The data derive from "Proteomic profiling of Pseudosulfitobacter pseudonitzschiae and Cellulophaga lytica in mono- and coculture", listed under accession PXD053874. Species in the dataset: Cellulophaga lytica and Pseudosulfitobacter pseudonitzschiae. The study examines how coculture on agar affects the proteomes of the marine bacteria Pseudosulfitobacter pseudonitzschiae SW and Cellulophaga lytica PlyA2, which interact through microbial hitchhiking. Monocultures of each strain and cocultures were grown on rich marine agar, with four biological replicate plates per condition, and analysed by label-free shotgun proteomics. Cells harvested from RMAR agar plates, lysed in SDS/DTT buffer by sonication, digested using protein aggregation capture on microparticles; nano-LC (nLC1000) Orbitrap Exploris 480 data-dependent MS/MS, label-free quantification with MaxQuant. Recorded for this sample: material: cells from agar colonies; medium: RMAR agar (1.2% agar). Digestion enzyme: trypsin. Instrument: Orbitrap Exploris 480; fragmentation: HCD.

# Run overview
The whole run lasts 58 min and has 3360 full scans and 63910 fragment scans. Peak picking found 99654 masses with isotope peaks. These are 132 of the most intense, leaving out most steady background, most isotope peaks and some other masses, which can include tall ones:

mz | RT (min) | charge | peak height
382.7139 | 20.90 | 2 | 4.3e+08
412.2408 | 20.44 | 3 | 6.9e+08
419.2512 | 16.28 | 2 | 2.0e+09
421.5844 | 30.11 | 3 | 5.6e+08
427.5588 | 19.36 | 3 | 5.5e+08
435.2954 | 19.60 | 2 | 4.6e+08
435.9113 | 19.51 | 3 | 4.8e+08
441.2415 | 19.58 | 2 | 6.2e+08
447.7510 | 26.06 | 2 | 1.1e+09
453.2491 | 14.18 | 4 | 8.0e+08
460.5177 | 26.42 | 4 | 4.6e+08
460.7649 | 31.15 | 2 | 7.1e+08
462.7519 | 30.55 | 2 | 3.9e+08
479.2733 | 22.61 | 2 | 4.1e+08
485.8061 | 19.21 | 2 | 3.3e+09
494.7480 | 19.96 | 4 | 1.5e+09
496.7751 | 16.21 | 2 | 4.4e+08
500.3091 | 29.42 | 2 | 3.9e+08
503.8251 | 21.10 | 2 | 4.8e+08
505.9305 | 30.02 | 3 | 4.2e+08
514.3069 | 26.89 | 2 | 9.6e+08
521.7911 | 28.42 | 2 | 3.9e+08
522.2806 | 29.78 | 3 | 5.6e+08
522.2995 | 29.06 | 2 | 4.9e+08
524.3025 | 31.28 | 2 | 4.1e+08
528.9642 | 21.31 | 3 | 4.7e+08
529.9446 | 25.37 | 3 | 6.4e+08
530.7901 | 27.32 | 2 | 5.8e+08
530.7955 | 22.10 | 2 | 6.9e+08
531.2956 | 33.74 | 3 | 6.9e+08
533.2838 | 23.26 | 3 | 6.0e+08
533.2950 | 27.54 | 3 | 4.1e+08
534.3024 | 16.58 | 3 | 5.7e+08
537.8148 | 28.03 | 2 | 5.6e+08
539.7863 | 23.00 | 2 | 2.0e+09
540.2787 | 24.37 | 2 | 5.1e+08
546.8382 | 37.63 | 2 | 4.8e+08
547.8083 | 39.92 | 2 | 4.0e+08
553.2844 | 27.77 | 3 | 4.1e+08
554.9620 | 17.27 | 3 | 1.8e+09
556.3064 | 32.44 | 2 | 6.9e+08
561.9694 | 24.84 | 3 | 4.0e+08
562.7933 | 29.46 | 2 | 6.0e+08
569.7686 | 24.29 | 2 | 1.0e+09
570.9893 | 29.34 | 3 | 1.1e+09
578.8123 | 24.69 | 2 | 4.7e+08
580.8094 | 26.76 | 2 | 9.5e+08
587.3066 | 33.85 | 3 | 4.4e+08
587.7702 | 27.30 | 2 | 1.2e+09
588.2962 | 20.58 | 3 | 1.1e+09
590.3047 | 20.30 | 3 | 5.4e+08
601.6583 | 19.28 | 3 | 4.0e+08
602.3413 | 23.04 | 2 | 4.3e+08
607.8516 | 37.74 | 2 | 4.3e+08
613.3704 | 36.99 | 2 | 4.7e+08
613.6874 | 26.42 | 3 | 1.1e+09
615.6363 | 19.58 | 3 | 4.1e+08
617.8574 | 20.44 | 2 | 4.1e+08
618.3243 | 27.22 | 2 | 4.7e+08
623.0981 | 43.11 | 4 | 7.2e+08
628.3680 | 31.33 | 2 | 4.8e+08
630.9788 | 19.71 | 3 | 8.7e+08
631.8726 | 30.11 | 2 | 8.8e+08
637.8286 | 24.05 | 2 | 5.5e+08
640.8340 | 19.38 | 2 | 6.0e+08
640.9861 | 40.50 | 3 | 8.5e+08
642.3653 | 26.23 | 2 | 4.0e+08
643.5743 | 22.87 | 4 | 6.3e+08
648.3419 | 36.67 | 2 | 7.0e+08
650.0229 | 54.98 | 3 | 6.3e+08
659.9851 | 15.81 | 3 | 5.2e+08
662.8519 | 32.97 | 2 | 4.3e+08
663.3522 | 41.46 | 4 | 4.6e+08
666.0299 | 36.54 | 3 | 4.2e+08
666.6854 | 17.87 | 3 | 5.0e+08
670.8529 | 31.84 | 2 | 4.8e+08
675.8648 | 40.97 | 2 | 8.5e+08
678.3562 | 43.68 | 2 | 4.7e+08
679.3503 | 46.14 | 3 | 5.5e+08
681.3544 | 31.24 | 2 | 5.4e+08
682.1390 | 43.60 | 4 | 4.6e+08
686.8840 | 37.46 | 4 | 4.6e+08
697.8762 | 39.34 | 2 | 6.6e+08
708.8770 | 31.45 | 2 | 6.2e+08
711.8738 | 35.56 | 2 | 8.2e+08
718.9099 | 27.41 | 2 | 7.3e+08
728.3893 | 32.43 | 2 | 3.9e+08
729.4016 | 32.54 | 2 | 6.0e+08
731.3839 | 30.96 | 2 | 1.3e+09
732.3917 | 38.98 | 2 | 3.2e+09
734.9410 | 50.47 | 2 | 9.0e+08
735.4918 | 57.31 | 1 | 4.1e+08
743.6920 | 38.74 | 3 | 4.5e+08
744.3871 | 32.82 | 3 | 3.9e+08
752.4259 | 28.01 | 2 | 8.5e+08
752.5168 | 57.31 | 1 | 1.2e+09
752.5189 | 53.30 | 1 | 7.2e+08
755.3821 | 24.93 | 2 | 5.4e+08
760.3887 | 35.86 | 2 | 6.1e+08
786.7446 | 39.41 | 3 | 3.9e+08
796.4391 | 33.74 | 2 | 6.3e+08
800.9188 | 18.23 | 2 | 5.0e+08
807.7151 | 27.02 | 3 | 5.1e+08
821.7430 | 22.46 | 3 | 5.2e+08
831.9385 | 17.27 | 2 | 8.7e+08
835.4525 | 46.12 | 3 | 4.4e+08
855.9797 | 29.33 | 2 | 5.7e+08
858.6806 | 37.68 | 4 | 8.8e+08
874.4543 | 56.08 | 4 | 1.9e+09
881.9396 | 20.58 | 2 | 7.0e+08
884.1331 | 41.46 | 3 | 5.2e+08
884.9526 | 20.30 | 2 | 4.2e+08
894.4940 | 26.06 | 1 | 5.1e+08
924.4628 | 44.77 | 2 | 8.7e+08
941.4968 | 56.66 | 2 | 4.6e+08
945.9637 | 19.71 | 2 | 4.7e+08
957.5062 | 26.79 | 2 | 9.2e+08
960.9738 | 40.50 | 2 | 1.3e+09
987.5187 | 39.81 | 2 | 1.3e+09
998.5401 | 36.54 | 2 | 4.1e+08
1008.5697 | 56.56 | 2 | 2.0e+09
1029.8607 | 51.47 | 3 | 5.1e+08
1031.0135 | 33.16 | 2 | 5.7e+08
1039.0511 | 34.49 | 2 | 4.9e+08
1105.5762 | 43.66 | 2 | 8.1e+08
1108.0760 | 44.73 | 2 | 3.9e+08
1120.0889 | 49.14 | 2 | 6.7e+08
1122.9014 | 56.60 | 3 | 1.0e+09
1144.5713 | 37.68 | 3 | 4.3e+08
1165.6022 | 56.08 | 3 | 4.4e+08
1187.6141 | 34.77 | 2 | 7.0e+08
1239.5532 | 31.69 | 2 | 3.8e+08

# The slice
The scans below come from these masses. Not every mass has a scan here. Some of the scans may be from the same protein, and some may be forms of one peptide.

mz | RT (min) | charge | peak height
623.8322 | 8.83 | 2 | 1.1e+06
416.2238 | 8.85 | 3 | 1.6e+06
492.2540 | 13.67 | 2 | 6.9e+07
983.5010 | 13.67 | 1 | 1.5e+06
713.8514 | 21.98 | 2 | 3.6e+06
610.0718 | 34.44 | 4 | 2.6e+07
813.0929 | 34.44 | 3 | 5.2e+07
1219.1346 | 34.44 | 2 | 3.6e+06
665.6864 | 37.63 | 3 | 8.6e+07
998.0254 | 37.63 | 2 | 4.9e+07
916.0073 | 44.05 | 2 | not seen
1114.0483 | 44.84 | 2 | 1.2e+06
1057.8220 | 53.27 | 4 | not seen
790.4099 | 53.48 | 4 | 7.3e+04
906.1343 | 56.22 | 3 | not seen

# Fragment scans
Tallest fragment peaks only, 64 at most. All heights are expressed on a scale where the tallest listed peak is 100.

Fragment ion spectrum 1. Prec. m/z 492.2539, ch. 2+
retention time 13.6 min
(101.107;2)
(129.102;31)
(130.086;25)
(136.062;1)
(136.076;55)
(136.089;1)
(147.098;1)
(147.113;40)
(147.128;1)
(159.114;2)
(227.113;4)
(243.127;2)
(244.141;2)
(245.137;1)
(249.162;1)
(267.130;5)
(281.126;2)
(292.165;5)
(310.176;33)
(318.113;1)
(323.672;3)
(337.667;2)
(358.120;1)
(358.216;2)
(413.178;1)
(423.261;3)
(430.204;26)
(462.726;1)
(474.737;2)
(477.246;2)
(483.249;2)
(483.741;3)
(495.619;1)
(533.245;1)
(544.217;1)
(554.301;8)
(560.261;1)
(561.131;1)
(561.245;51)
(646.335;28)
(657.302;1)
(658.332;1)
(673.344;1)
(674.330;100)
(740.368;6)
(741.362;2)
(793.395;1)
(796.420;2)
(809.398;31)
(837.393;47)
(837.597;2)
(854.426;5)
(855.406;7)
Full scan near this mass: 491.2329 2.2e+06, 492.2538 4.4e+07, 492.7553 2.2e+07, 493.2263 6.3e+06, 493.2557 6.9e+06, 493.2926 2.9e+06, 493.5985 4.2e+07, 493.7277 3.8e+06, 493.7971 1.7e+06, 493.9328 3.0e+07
Proposed peptides: {"SRADMLYK": 0.99}
Ions assigned: y1 at 147.113; y2 at 310.176; y3 at 423.261; y4 at 554.301; y6 at 740.368; b2 at 244.141; b4 at 430.204; b5 at 561.245; b5 2+ at 281.126; b6 at 674.330; b6 2+ at 337.667; b7 at 837.393; y1-H2O at 129.102; y1-NH3 at 130.086; y2-H2O at 292.165; b2-NH3 at 227.113; b4-NH3 at 413.178; b5-NH3 at 544.217; b6-NH3 at 657.302; a6 at 646.335; a7 at 809.398; precursor-H2O 2+ at 483.249; precursor-NH3 2+ at 483.741; int. ADM at 318.113; immonium K at 101.107; immonium Y at 136.076

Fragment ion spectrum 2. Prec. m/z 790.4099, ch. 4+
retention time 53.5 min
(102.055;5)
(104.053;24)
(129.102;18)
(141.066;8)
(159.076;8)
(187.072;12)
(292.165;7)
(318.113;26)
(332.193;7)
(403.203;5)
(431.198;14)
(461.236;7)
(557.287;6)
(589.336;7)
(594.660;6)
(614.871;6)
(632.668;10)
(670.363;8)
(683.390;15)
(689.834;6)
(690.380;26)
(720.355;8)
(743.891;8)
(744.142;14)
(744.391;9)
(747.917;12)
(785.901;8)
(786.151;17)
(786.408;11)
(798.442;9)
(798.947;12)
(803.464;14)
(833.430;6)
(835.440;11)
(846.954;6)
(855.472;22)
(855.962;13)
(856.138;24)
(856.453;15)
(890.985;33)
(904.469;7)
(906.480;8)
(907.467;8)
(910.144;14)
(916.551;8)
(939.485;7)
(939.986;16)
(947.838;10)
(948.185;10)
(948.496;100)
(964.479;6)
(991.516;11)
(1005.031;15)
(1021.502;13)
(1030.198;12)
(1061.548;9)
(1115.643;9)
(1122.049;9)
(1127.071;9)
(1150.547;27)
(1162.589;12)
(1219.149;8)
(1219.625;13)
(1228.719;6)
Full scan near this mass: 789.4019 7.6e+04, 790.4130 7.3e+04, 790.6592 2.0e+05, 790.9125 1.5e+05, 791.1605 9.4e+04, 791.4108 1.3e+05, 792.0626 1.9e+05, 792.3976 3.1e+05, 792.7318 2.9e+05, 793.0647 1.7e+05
Proposed peptides: {"ADMLYKLADEIDANTEHLAQLLTKEQGK": 0.99}
Ions assigned: y3 at 332.193; y4 at 461.236; y5 at 589.336; y6 at 690.380; y7 at 803.464; y8 at 916.551; y10 at 1115.643; y11 at 1228.719; y11 2+ at 614.871; y12 2+ at 683.390; y13 2+ at 747.917; y14 2+ at 798.442; y15 2+ at 855.472; y16 2+ at 890.985; y17 2+ at 948.496; y17 3+ at 632.668; y18 2+ at 1005.031; y18 3+ at 670.363; y20 2+ at 1127.071; y21 2+ at 1162.589; y22 2+ at 1219.149; y24 3+ at 910.144; y25 3+ at 947.838; y26 3+ at 991.516; y26 4+ at 743.891; b2 at 187.072; b3 at 318.113; b4 at 431.198; b7 at 835.440; b8 at 906.480; b9 at 1021.502; b10 at 1150.547; b12 2+ at 689.834; b20 2+ at 1122.049; y1-H2O at 129.102; y15-NH3 2+ at 846.954; y17-H2O 2+ at 939.485; y17-NH3 2+ at 939.986; a2 at 159.076; a4 at 403.203; precursor-H2O 4+ at 785.901; precursor-NH3 4+ at 786.151; int. YK at 292.165; immonium E at 102.055; immonium M at 104.053; y26 4+ isotope at 744.142; y26 4+ 2nd isotope at 744.391; precursor-NH3 4+ isotope at 786.408; y14 2+ isotope at 798.947

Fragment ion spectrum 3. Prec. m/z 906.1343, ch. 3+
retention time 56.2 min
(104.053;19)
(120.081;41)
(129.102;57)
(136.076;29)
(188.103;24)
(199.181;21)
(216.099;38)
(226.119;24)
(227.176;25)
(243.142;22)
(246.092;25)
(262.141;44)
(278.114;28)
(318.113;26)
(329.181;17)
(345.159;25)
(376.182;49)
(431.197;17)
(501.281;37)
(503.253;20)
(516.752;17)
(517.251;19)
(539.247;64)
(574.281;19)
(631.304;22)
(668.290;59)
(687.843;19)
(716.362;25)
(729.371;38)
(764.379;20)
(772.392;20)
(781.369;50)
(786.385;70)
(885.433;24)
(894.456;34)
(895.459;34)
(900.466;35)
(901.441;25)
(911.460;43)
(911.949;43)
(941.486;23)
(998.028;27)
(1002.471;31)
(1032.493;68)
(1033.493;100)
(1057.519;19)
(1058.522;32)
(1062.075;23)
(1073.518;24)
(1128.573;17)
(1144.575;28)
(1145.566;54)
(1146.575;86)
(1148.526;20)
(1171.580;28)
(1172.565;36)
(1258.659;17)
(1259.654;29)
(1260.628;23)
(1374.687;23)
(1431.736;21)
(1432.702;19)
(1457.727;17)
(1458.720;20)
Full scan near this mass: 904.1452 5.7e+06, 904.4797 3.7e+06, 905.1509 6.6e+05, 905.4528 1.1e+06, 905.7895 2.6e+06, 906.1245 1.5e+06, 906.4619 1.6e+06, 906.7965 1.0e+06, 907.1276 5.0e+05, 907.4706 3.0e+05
Relative to scan 2, the neutral mass is about 442.23 Da lighter. Shared peaks include that scan's b3 and b4. Shifted by that mass, divided by the ion's charge: that scan's y21 2+ to 941.486 (y17 2+ here), y22 2+ to 998.028 (y18 2+ here).
Proposed peptides: {"ADMLYKLADEIDANTEHLAQLLTK": 0.60}
Ions assigned: y17 2+ at 941.486; y18 2+ at 998.028; y19 2+ at 1062.075; b3 at 318.113; b4 at 431.197; y1-H2O at 129.102; precursor-NH3 3+ at 900.466; immonium M at 104.053; immonium Y at 136.076
Likely co-fragmented peptide: NMVTGAAQMDGAILVVAATDGPMPQTR (3+), giving b2 at 246.092; b3 at 345.159; y4 at 501.281; y6 at 729.371; y9 at 1002.471

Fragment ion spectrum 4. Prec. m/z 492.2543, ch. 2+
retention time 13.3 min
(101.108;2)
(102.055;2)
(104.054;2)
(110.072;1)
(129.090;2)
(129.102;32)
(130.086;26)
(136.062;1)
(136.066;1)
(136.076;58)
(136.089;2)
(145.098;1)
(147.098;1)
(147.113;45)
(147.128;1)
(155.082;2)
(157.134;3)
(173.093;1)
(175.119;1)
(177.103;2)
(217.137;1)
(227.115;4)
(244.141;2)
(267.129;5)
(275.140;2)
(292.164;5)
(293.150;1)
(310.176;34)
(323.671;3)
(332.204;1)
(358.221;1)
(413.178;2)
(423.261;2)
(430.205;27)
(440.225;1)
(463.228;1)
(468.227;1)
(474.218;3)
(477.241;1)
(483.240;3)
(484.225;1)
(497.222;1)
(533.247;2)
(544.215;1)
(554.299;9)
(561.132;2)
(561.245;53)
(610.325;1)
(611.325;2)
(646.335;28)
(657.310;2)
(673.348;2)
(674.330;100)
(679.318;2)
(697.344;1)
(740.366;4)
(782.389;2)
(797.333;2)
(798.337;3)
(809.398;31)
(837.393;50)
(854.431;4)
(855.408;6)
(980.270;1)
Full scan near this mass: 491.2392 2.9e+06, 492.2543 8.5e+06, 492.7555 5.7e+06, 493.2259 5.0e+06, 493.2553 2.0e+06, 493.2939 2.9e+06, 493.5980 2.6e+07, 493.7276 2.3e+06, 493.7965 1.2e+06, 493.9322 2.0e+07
Same precursor as scan 1 and at about the same time. Shared peaks include scan 1's b5, b6, b7, y1, y2, y3, y4 and y6.
Proposed peptides: {"SRADMLYK": 0.99}
Ions assigned: y1 at 147.113; y2 at 310.176; y3 at 423.261; y4 at 554.299; y6 at 740.366; b2 at 244.141; b4 at 430.205; b5 at 561.245; b6 at 674.330; b7 at 837.393; y1-H2O at 129.102; y1-NH3 at 130.086; y2-H2O at 292.164; y2-NH3 at 293.150; y7-NH3 2+ at 440.225; b2-NH3 at 227.115; b4-NH3 at 413.178; b5-NH3 at 544.215; b6-NH3 at 657.310; a5 at 533.247; a6 at 646.335; a7 at 809.398; immonium K at 101.108; immonium M at 104.054; immonium Y at 136.076

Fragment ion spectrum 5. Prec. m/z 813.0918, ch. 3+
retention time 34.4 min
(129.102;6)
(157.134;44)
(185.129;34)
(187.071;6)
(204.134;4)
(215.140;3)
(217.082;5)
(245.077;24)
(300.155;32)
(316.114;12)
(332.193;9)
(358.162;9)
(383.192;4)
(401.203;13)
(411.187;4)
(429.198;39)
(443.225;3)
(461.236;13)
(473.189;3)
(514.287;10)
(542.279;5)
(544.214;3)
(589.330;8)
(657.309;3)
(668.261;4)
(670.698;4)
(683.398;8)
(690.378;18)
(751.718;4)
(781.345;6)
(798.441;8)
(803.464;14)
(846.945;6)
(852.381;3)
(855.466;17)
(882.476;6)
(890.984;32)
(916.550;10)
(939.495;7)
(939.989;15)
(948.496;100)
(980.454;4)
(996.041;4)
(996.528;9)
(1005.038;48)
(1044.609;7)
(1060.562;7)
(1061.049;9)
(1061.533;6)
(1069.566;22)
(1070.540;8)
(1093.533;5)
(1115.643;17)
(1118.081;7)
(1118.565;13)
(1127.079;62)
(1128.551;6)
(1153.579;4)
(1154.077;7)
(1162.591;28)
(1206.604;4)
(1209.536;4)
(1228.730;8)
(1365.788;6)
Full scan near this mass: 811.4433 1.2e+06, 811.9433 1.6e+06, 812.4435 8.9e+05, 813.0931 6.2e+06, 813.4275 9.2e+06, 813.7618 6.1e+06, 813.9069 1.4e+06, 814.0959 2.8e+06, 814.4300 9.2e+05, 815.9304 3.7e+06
Against scan 2, this peptide measures about 721.36 Da lighter. Shared peaks include that scan's y12 2+, y14 2+, y15 2+, y16 2+, y17 2+, y18 2+, y20 2+ and y21 2+. Shifted by that mass: that scan's b8 to 185.129 (b2 here), b10 to 429.198 (b4 here).
Proposed peptides: {"LADEIDANTEHLAQLLTKEQGK": 0.99}
Ions assigned: y2 at 204.134; y3 at 332.193; y4 at 461.236; y5 at 589.330; y6 at 690.378; y7 at 803.464; y8 at 916.550; y9 at 1044.609; y10 at 1115.643; y11 at 1228.730; y12 at 1365.788; y12 2+ at 683.398; y14 2+ at 798.441; y15 2+ at 855.466; y16 2+ at 890.984; y17 2+ at 948.496; y18 2+ at 1005.038; y19 2+ at 1069.566; y20 2+ at 1127.079; y20 3+ at 751.718; y21 2+ at 1162.591; b2 at 185.129; b3 at 300.155; b4 at 429.198; b5 at 542.279; b6 at 657.309; b11 at 1209.536; y1-H2O at 129.102; y4-H2O at 443.225; y9-NH3 2+ at 514.287; y15-NH3 2+ at 846.945; y16-NH3 2+ at 882.476; y17-H2O 2+ at 939.495; y17-NH3 2+ at 939.989; y18-H2O 2+ at 996.041; y18-NH3 2+ at 996.528; y19-H2O 2+ at 1060.562; y19-NH3 2+ at 1061.049; y20-NH3 2+ at 1118.565; y21-H2O 2+ at 1153.579; y21-NH3 2+ at 1154.077; b4-H2O at 411.187; a2 at 157.134; a4 at 401.203; int. AD at 187.071; int. LT at 215.140; int. DE-CO at 217.082; int. DE at 245.077; int. ADE at 316.114; int. DEI at 358.162; int. DEID at 473.189

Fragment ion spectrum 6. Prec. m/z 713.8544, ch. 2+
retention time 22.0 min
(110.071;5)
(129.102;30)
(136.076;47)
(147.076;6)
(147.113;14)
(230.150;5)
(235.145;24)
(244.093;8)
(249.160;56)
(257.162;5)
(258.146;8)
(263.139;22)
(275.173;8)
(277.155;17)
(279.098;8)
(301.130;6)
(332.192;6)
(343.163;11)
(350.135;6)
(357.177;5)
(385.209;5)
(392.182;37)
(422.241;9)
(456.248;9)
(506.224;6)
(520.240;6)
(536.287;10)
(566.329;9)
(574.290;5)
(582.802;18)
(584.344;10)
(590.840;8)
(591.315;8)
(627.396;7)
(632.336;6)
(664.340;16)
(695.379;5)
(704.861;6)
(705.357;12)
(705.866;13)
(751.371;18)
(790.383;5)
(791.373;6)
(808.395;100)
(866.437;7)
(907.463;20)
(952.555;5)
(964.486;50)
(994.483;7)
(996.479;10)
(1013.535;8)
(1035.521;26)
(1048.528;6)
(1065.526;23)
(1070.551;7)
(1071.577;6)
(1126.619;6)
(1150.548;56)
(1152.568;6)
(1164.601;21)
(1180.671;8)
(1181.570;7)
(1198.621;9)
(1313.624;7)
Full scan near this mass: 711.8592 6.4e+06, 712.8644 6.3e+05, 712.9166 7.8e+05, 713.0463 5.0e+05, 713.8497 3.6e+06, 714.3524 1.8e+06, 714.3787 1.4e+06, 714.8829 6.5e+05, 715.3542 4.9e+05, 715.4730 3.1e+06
Proposed peptides: {"LYDAGVGSGANFQK": 0.99}
Ions assigned: y1 at 147.113; y2 at 275.173; y3 at 422.241; y4 at 536.287; y6 at 664.340; y7 at 751.371; y8 at 808.395; y9 at 907.463; y10 at 964.486; y11 at 1035.521; y12 at 1150.548; b2 at 277.155; b3 at 392.182; b5 at 520.240; y1-H2O at 129.102; y2-H2O at 257.162; y2-NH3 at 258.146; y8-H2O at 790.383; y8-NH3 at 791.373; a2 at 249.160; int. DAG at 244.093; int. YD at 279.098; int. DAGV at 343.163; int. YDA at 350.135; immonium Y at 136.076

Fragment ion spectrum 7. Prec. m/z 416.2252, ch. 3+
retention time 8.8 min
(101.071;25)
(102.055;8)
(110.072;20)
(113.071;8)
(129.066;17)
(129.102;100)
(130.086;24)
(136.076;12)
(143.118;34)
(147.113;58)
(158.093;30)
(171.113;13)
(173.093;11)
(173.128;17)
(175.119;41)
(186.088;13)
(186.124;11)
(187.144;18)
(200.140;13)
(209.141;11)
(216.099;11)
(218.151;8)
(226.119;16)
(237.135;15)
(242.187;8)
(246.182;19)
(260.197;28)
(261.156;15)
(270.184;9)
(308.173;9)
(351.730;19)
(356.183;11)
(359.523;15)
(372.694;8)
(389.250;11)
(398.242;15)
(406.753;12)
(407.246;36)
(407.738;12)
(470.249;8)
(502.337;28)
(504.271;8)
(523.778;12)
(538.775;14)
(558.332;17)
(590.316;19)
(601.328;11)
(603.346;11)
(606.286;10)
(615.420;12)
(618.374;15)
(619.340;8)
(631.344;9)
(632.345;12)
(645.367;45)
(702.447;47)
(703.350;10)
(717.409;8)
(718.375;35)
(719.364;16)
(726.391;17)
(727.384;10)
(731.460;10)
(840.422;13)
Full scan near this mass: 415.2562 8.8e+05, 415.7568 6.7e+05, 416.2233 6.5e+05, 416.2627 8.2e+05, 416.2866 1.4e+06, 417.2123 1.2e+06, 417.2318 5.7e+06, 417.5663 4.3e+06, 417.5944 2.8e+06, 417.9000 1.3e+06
Proposed peptides: {"AVHVHAEIENK": 0.99}
Ions assigned: y1 at 147.113; y2 at 261.156; y7 at 840.422; y8 2+ at 470.249; y9 2+ at 538.775; y9 3+ at 359.523; b2 at 171.113; b3 at 308.173; b7 2+ at 372.694; y1-H2O at 129.102; y1-NH3 at 130.086; a2 at 143.118; immonium E at 102.055; immonium H at 110.072

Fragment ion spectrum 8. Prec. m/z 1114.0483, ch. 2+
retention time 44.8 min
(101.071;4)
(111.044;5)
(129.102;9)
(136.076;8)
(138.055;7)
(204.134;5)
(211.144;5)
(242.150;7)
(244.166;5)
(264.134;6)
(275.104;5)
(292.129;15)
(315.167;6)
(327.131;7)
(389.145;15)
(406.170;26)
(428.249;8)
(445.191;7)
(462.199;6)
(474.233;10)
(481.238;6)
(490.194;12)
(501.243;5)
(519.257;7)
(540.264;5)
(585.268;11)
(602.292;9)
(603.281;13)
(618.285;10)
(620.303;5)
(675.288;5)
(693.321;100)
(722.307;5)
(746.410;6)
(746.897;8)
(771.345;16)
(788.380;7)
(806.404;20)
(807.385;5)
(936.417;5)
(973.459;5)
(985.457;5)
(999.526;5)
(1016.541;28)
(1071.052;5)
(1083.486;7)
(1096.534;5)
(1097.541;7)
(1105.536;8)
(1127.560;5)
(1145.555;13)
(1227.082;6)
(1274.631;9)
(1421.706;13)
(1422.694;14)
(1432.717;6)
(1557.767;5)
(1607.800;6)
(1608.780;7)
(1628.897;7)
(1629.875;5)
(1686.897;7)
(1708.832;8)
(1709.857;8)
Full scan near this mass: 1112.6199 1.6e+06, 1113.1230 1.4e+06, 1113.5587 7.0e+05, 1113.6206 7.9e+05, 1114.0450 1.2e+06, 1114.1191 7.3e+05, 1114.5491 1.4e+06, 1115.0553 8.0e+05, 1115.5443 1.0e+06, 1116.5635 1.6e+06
Proposed peptides: {"LADNEDIKEFYLGVTASGER": 0.45}
Ions assigned: y5 at 519.257; y6 at 620.303; b7 at 771.345; b14 at 1607.800; b15 at 1708.832; y5-H2O at 501.243; y6-H2O at 602.292; y6-NH3 at 603.281; precursor-NH3 2+ at 1105.536; immonium Y at 136.076

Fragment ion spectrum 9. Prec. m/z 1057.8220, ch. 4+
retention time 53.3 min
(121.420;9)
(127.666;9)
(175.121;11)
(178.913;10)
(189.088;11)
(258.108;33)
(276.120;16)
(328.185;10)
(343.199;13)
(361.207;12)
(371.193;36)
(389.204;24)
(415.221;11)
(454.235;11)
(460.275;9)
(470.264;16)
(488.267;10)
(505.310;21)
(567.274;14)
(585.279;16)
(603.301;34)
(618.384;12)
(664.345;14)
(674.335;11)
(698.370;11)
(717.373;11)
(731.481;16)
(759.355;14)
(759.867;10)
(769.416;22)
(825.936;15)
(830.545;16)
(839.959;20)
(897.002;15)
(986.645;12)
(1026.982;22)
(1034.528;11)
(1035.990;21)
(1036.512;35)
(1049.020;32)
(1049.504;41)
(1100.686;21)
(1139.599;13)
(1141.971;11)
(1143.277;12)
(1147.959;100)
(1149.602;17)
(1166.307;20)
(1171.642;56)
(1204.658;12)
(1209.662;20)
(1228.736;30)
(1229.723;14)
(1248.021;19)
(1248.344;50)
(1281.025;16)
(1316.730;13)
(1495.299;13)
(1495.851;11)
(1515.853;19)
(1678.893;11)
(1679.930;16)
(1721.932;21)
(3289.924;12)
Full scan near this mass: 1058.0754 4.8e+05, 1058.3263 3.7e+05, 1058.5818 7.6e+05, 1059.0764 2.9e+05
Proposed peptides: unknown

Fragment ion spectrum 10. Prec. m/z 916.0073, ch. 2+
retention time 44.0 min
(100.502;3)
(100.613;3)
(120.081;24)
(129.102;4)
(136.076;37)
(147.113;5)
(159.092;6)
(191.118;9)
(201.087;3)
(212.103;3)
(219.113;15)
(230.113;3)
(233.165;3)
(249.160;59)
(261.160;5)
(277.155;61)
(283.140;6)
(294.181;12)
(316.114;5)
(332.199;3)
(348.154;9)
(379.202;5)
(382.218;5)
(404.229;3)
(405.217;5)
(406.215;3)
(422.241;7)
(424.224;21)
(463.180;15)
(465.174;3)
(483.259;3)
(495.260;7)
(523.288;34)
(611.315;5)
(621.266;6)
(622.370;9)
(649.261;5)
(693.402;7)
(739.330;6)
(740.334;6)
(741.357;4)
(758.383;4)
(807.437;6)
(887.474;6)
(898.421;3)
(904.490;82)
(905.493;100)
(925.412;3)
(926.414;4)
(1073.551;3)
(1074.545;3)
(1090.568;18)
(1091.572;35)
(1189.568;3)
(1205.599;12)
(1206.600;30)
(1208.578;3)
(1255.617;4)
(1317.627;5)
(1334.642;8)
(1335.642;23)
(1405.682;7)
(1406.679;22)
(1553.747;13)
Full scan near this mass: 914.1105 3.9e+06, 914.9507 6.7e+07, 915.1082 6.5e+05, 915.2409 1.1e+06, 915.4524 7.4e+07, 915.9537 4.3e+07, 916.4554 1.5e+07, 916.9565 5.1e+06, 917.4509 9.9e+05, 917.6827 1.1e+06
Proposed peptides: not identified

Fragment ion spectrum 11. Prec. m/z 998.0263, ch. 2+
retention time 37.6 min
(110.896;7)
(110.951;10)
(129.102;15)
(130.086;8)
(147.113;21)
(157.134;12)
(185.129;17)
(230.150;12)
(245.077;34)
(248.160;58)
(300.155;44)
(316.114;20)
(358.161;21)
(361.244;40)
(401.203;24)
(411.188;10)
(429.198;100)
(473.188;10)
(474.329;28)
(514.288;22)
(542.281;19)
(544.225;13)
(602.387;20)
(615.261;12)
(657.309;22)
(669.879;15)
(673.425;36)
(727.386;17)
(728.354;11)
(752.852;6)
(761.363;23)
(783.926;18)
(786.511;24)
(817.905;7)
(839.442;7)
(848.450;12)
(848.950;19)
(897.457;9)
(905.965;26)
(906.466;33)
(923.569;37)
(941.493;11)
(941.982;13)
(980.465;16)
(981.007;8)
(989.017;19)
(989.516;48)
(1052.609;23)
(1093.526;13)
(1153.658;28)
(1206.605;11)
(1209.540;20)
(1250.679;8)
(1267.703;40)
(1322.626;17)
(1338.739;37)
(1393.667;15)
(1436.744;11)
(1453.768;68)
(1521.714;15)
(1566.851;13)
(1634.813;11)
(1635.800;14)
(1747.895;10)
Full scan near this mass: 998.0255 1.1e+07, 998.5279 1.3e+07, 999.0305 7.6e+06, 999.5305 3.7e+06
Relative to scan 5, the neutral mass is about 442.22 Da lighter. Shared peaks include that scan's b2, b3, b4, b5, b6 and b11. Moved by the same mass: scan 5's y5 to 147.113 (y1 here), y6 to 248.160 (y2 here), y7 to 361.244 (y3 here), y8 to 474.329 (y4 here), y9 to 602.387 (y5 here).
Proposed peptides: {"LADEIDANTEHLAQLLTK": 0.99}
Ions assigned: y1 at 147.113; y2 at 248.160; y3 at 361.244; y4 at 474.329; y5 at 602.387; y6 at 673.425; y7 at 786.511; y8 at 923.569; y9 at 1052.609; y10 at 1153.658; y11 at 1267.703; y12 at 1338.739; y12 2+ at 669.879; y13 at 1453.768; y13 2+ at 727.386; y14 at 1566.851; y14 2+ at 783.926; y15 2+ at 848.450; y16 2+ at 905.965; b2 at 185.129; b3 at 300.155; b4 at 429.198; b5 at 542.281; b6 at 657.309; b7 at 728.354; b11 at 1209.540; b12 at 1322.626; b13 at 1393.667; b14 at 1521.714; b14 2+ at 761.363; b15 at 1634.813; b15 2+ at 817.905; b16 at 1747.895; y1-H2O at 129.102; y1-NH3 at 130.086; y2-H2O at 230.150; y11-NH3 at 1250.679; y13-NH3 at 1436.744; y15-H2O 2+ at 839.442; y16-NH3 2+ at 897.457; b4-H2O at 411.188; b14-NH3 2+ at 752.852; a2 at 157.134; a4 at 401.203; a5 at 514.288; precursor-H2O 2+ at 989.017; precursor-NH3 2+ at 989.516; int. DE at 245.077; int. ADE at 316.114; int. DEI at 358.161; int. DEID at 473.188; y15 2+ isotope at 848.950; y16 2+ isotope at 906.466

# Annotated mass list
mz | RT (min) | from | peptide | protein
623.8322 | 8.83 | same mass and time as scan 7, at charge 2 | AVHVHAEIENK | Efflux transporter, RND family, MFP subunit (F0REM1)
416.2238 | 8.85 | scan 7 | AVHVHAEIENK | Efflux transporter, RND family, MFP subunit (F0REM1)
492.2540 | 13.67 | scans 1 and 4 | SRADMLYK | Lactaldehyde dehydrogenase (F0RIC0)
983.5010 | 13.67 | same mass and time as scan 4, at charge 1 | SRADMLYK | Lactaldehyde dehydrogenase (F0RIC0)
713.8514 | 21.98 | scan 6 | LYDAGVGSGANFQK | Efflux transporter, RND family, MFP subunit (F0REM1)
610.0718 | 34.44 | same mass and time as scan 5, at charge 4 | LADEIDANTEHLAQLLTKEQGK | Lactaldehyde dehydrogenase (F0RIC0)
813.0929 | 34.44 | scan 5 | LADEIDANTEHLAQLLTKEQGK | Lactaldehyde dehydrogenase (F0RIC0)
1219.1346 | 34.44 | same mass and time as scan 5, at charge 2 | LADEIDANTEHLAQLLTKEQGK | Lactaldehyde dehydrogenase (F0RIC0)
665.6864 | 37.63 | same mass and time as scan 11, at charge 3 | LADEIDANTEHLAQLLTK | Lactaldehyde dehydrogenase (F0RIC0)
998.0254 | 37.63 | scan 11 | LADEIDANTEHLAQLLTK | Lactaldehyde dehydrogenase (F0RIC0)
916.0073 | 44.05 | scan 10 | unlabelled | -
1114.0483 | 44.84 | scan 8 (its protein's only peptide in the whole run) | LADNEDIKEFYLGVTASGER (only a guess) | ABC transporter ATP-binding protein (A0A073IXN7), if the peptide is right (rests on one peptide)
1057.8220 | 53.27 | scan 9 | unlabelled | -
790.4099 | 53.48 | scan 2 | ADMLYKLADEIDANTEHLAQLLTKEQGK | Lactaldehyde dehydrogenase (F0RIC0)
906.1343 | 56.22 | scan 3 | ADMLYKLADEIDANTEHLAQLLTK (uncertain) | Lactaldehyde dehydrogenase (F0RIC0), if the peptide is right

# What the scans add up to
- Scans 1, 2, 4, 5 and 11: 4 peptides of Lactaldehyde dehydrogenase (Celly_0411, F0RIC0). These scans cover residues 67-96 of its 484 residues. Scan 3 may belong here too.
- Scans 6 and 7: 2 peptides of Efflux transporter, RND family, MFP subunit (Celly_3219, F0REM1). These scans cover residues 155-168 and 291-301 of its 401 residues.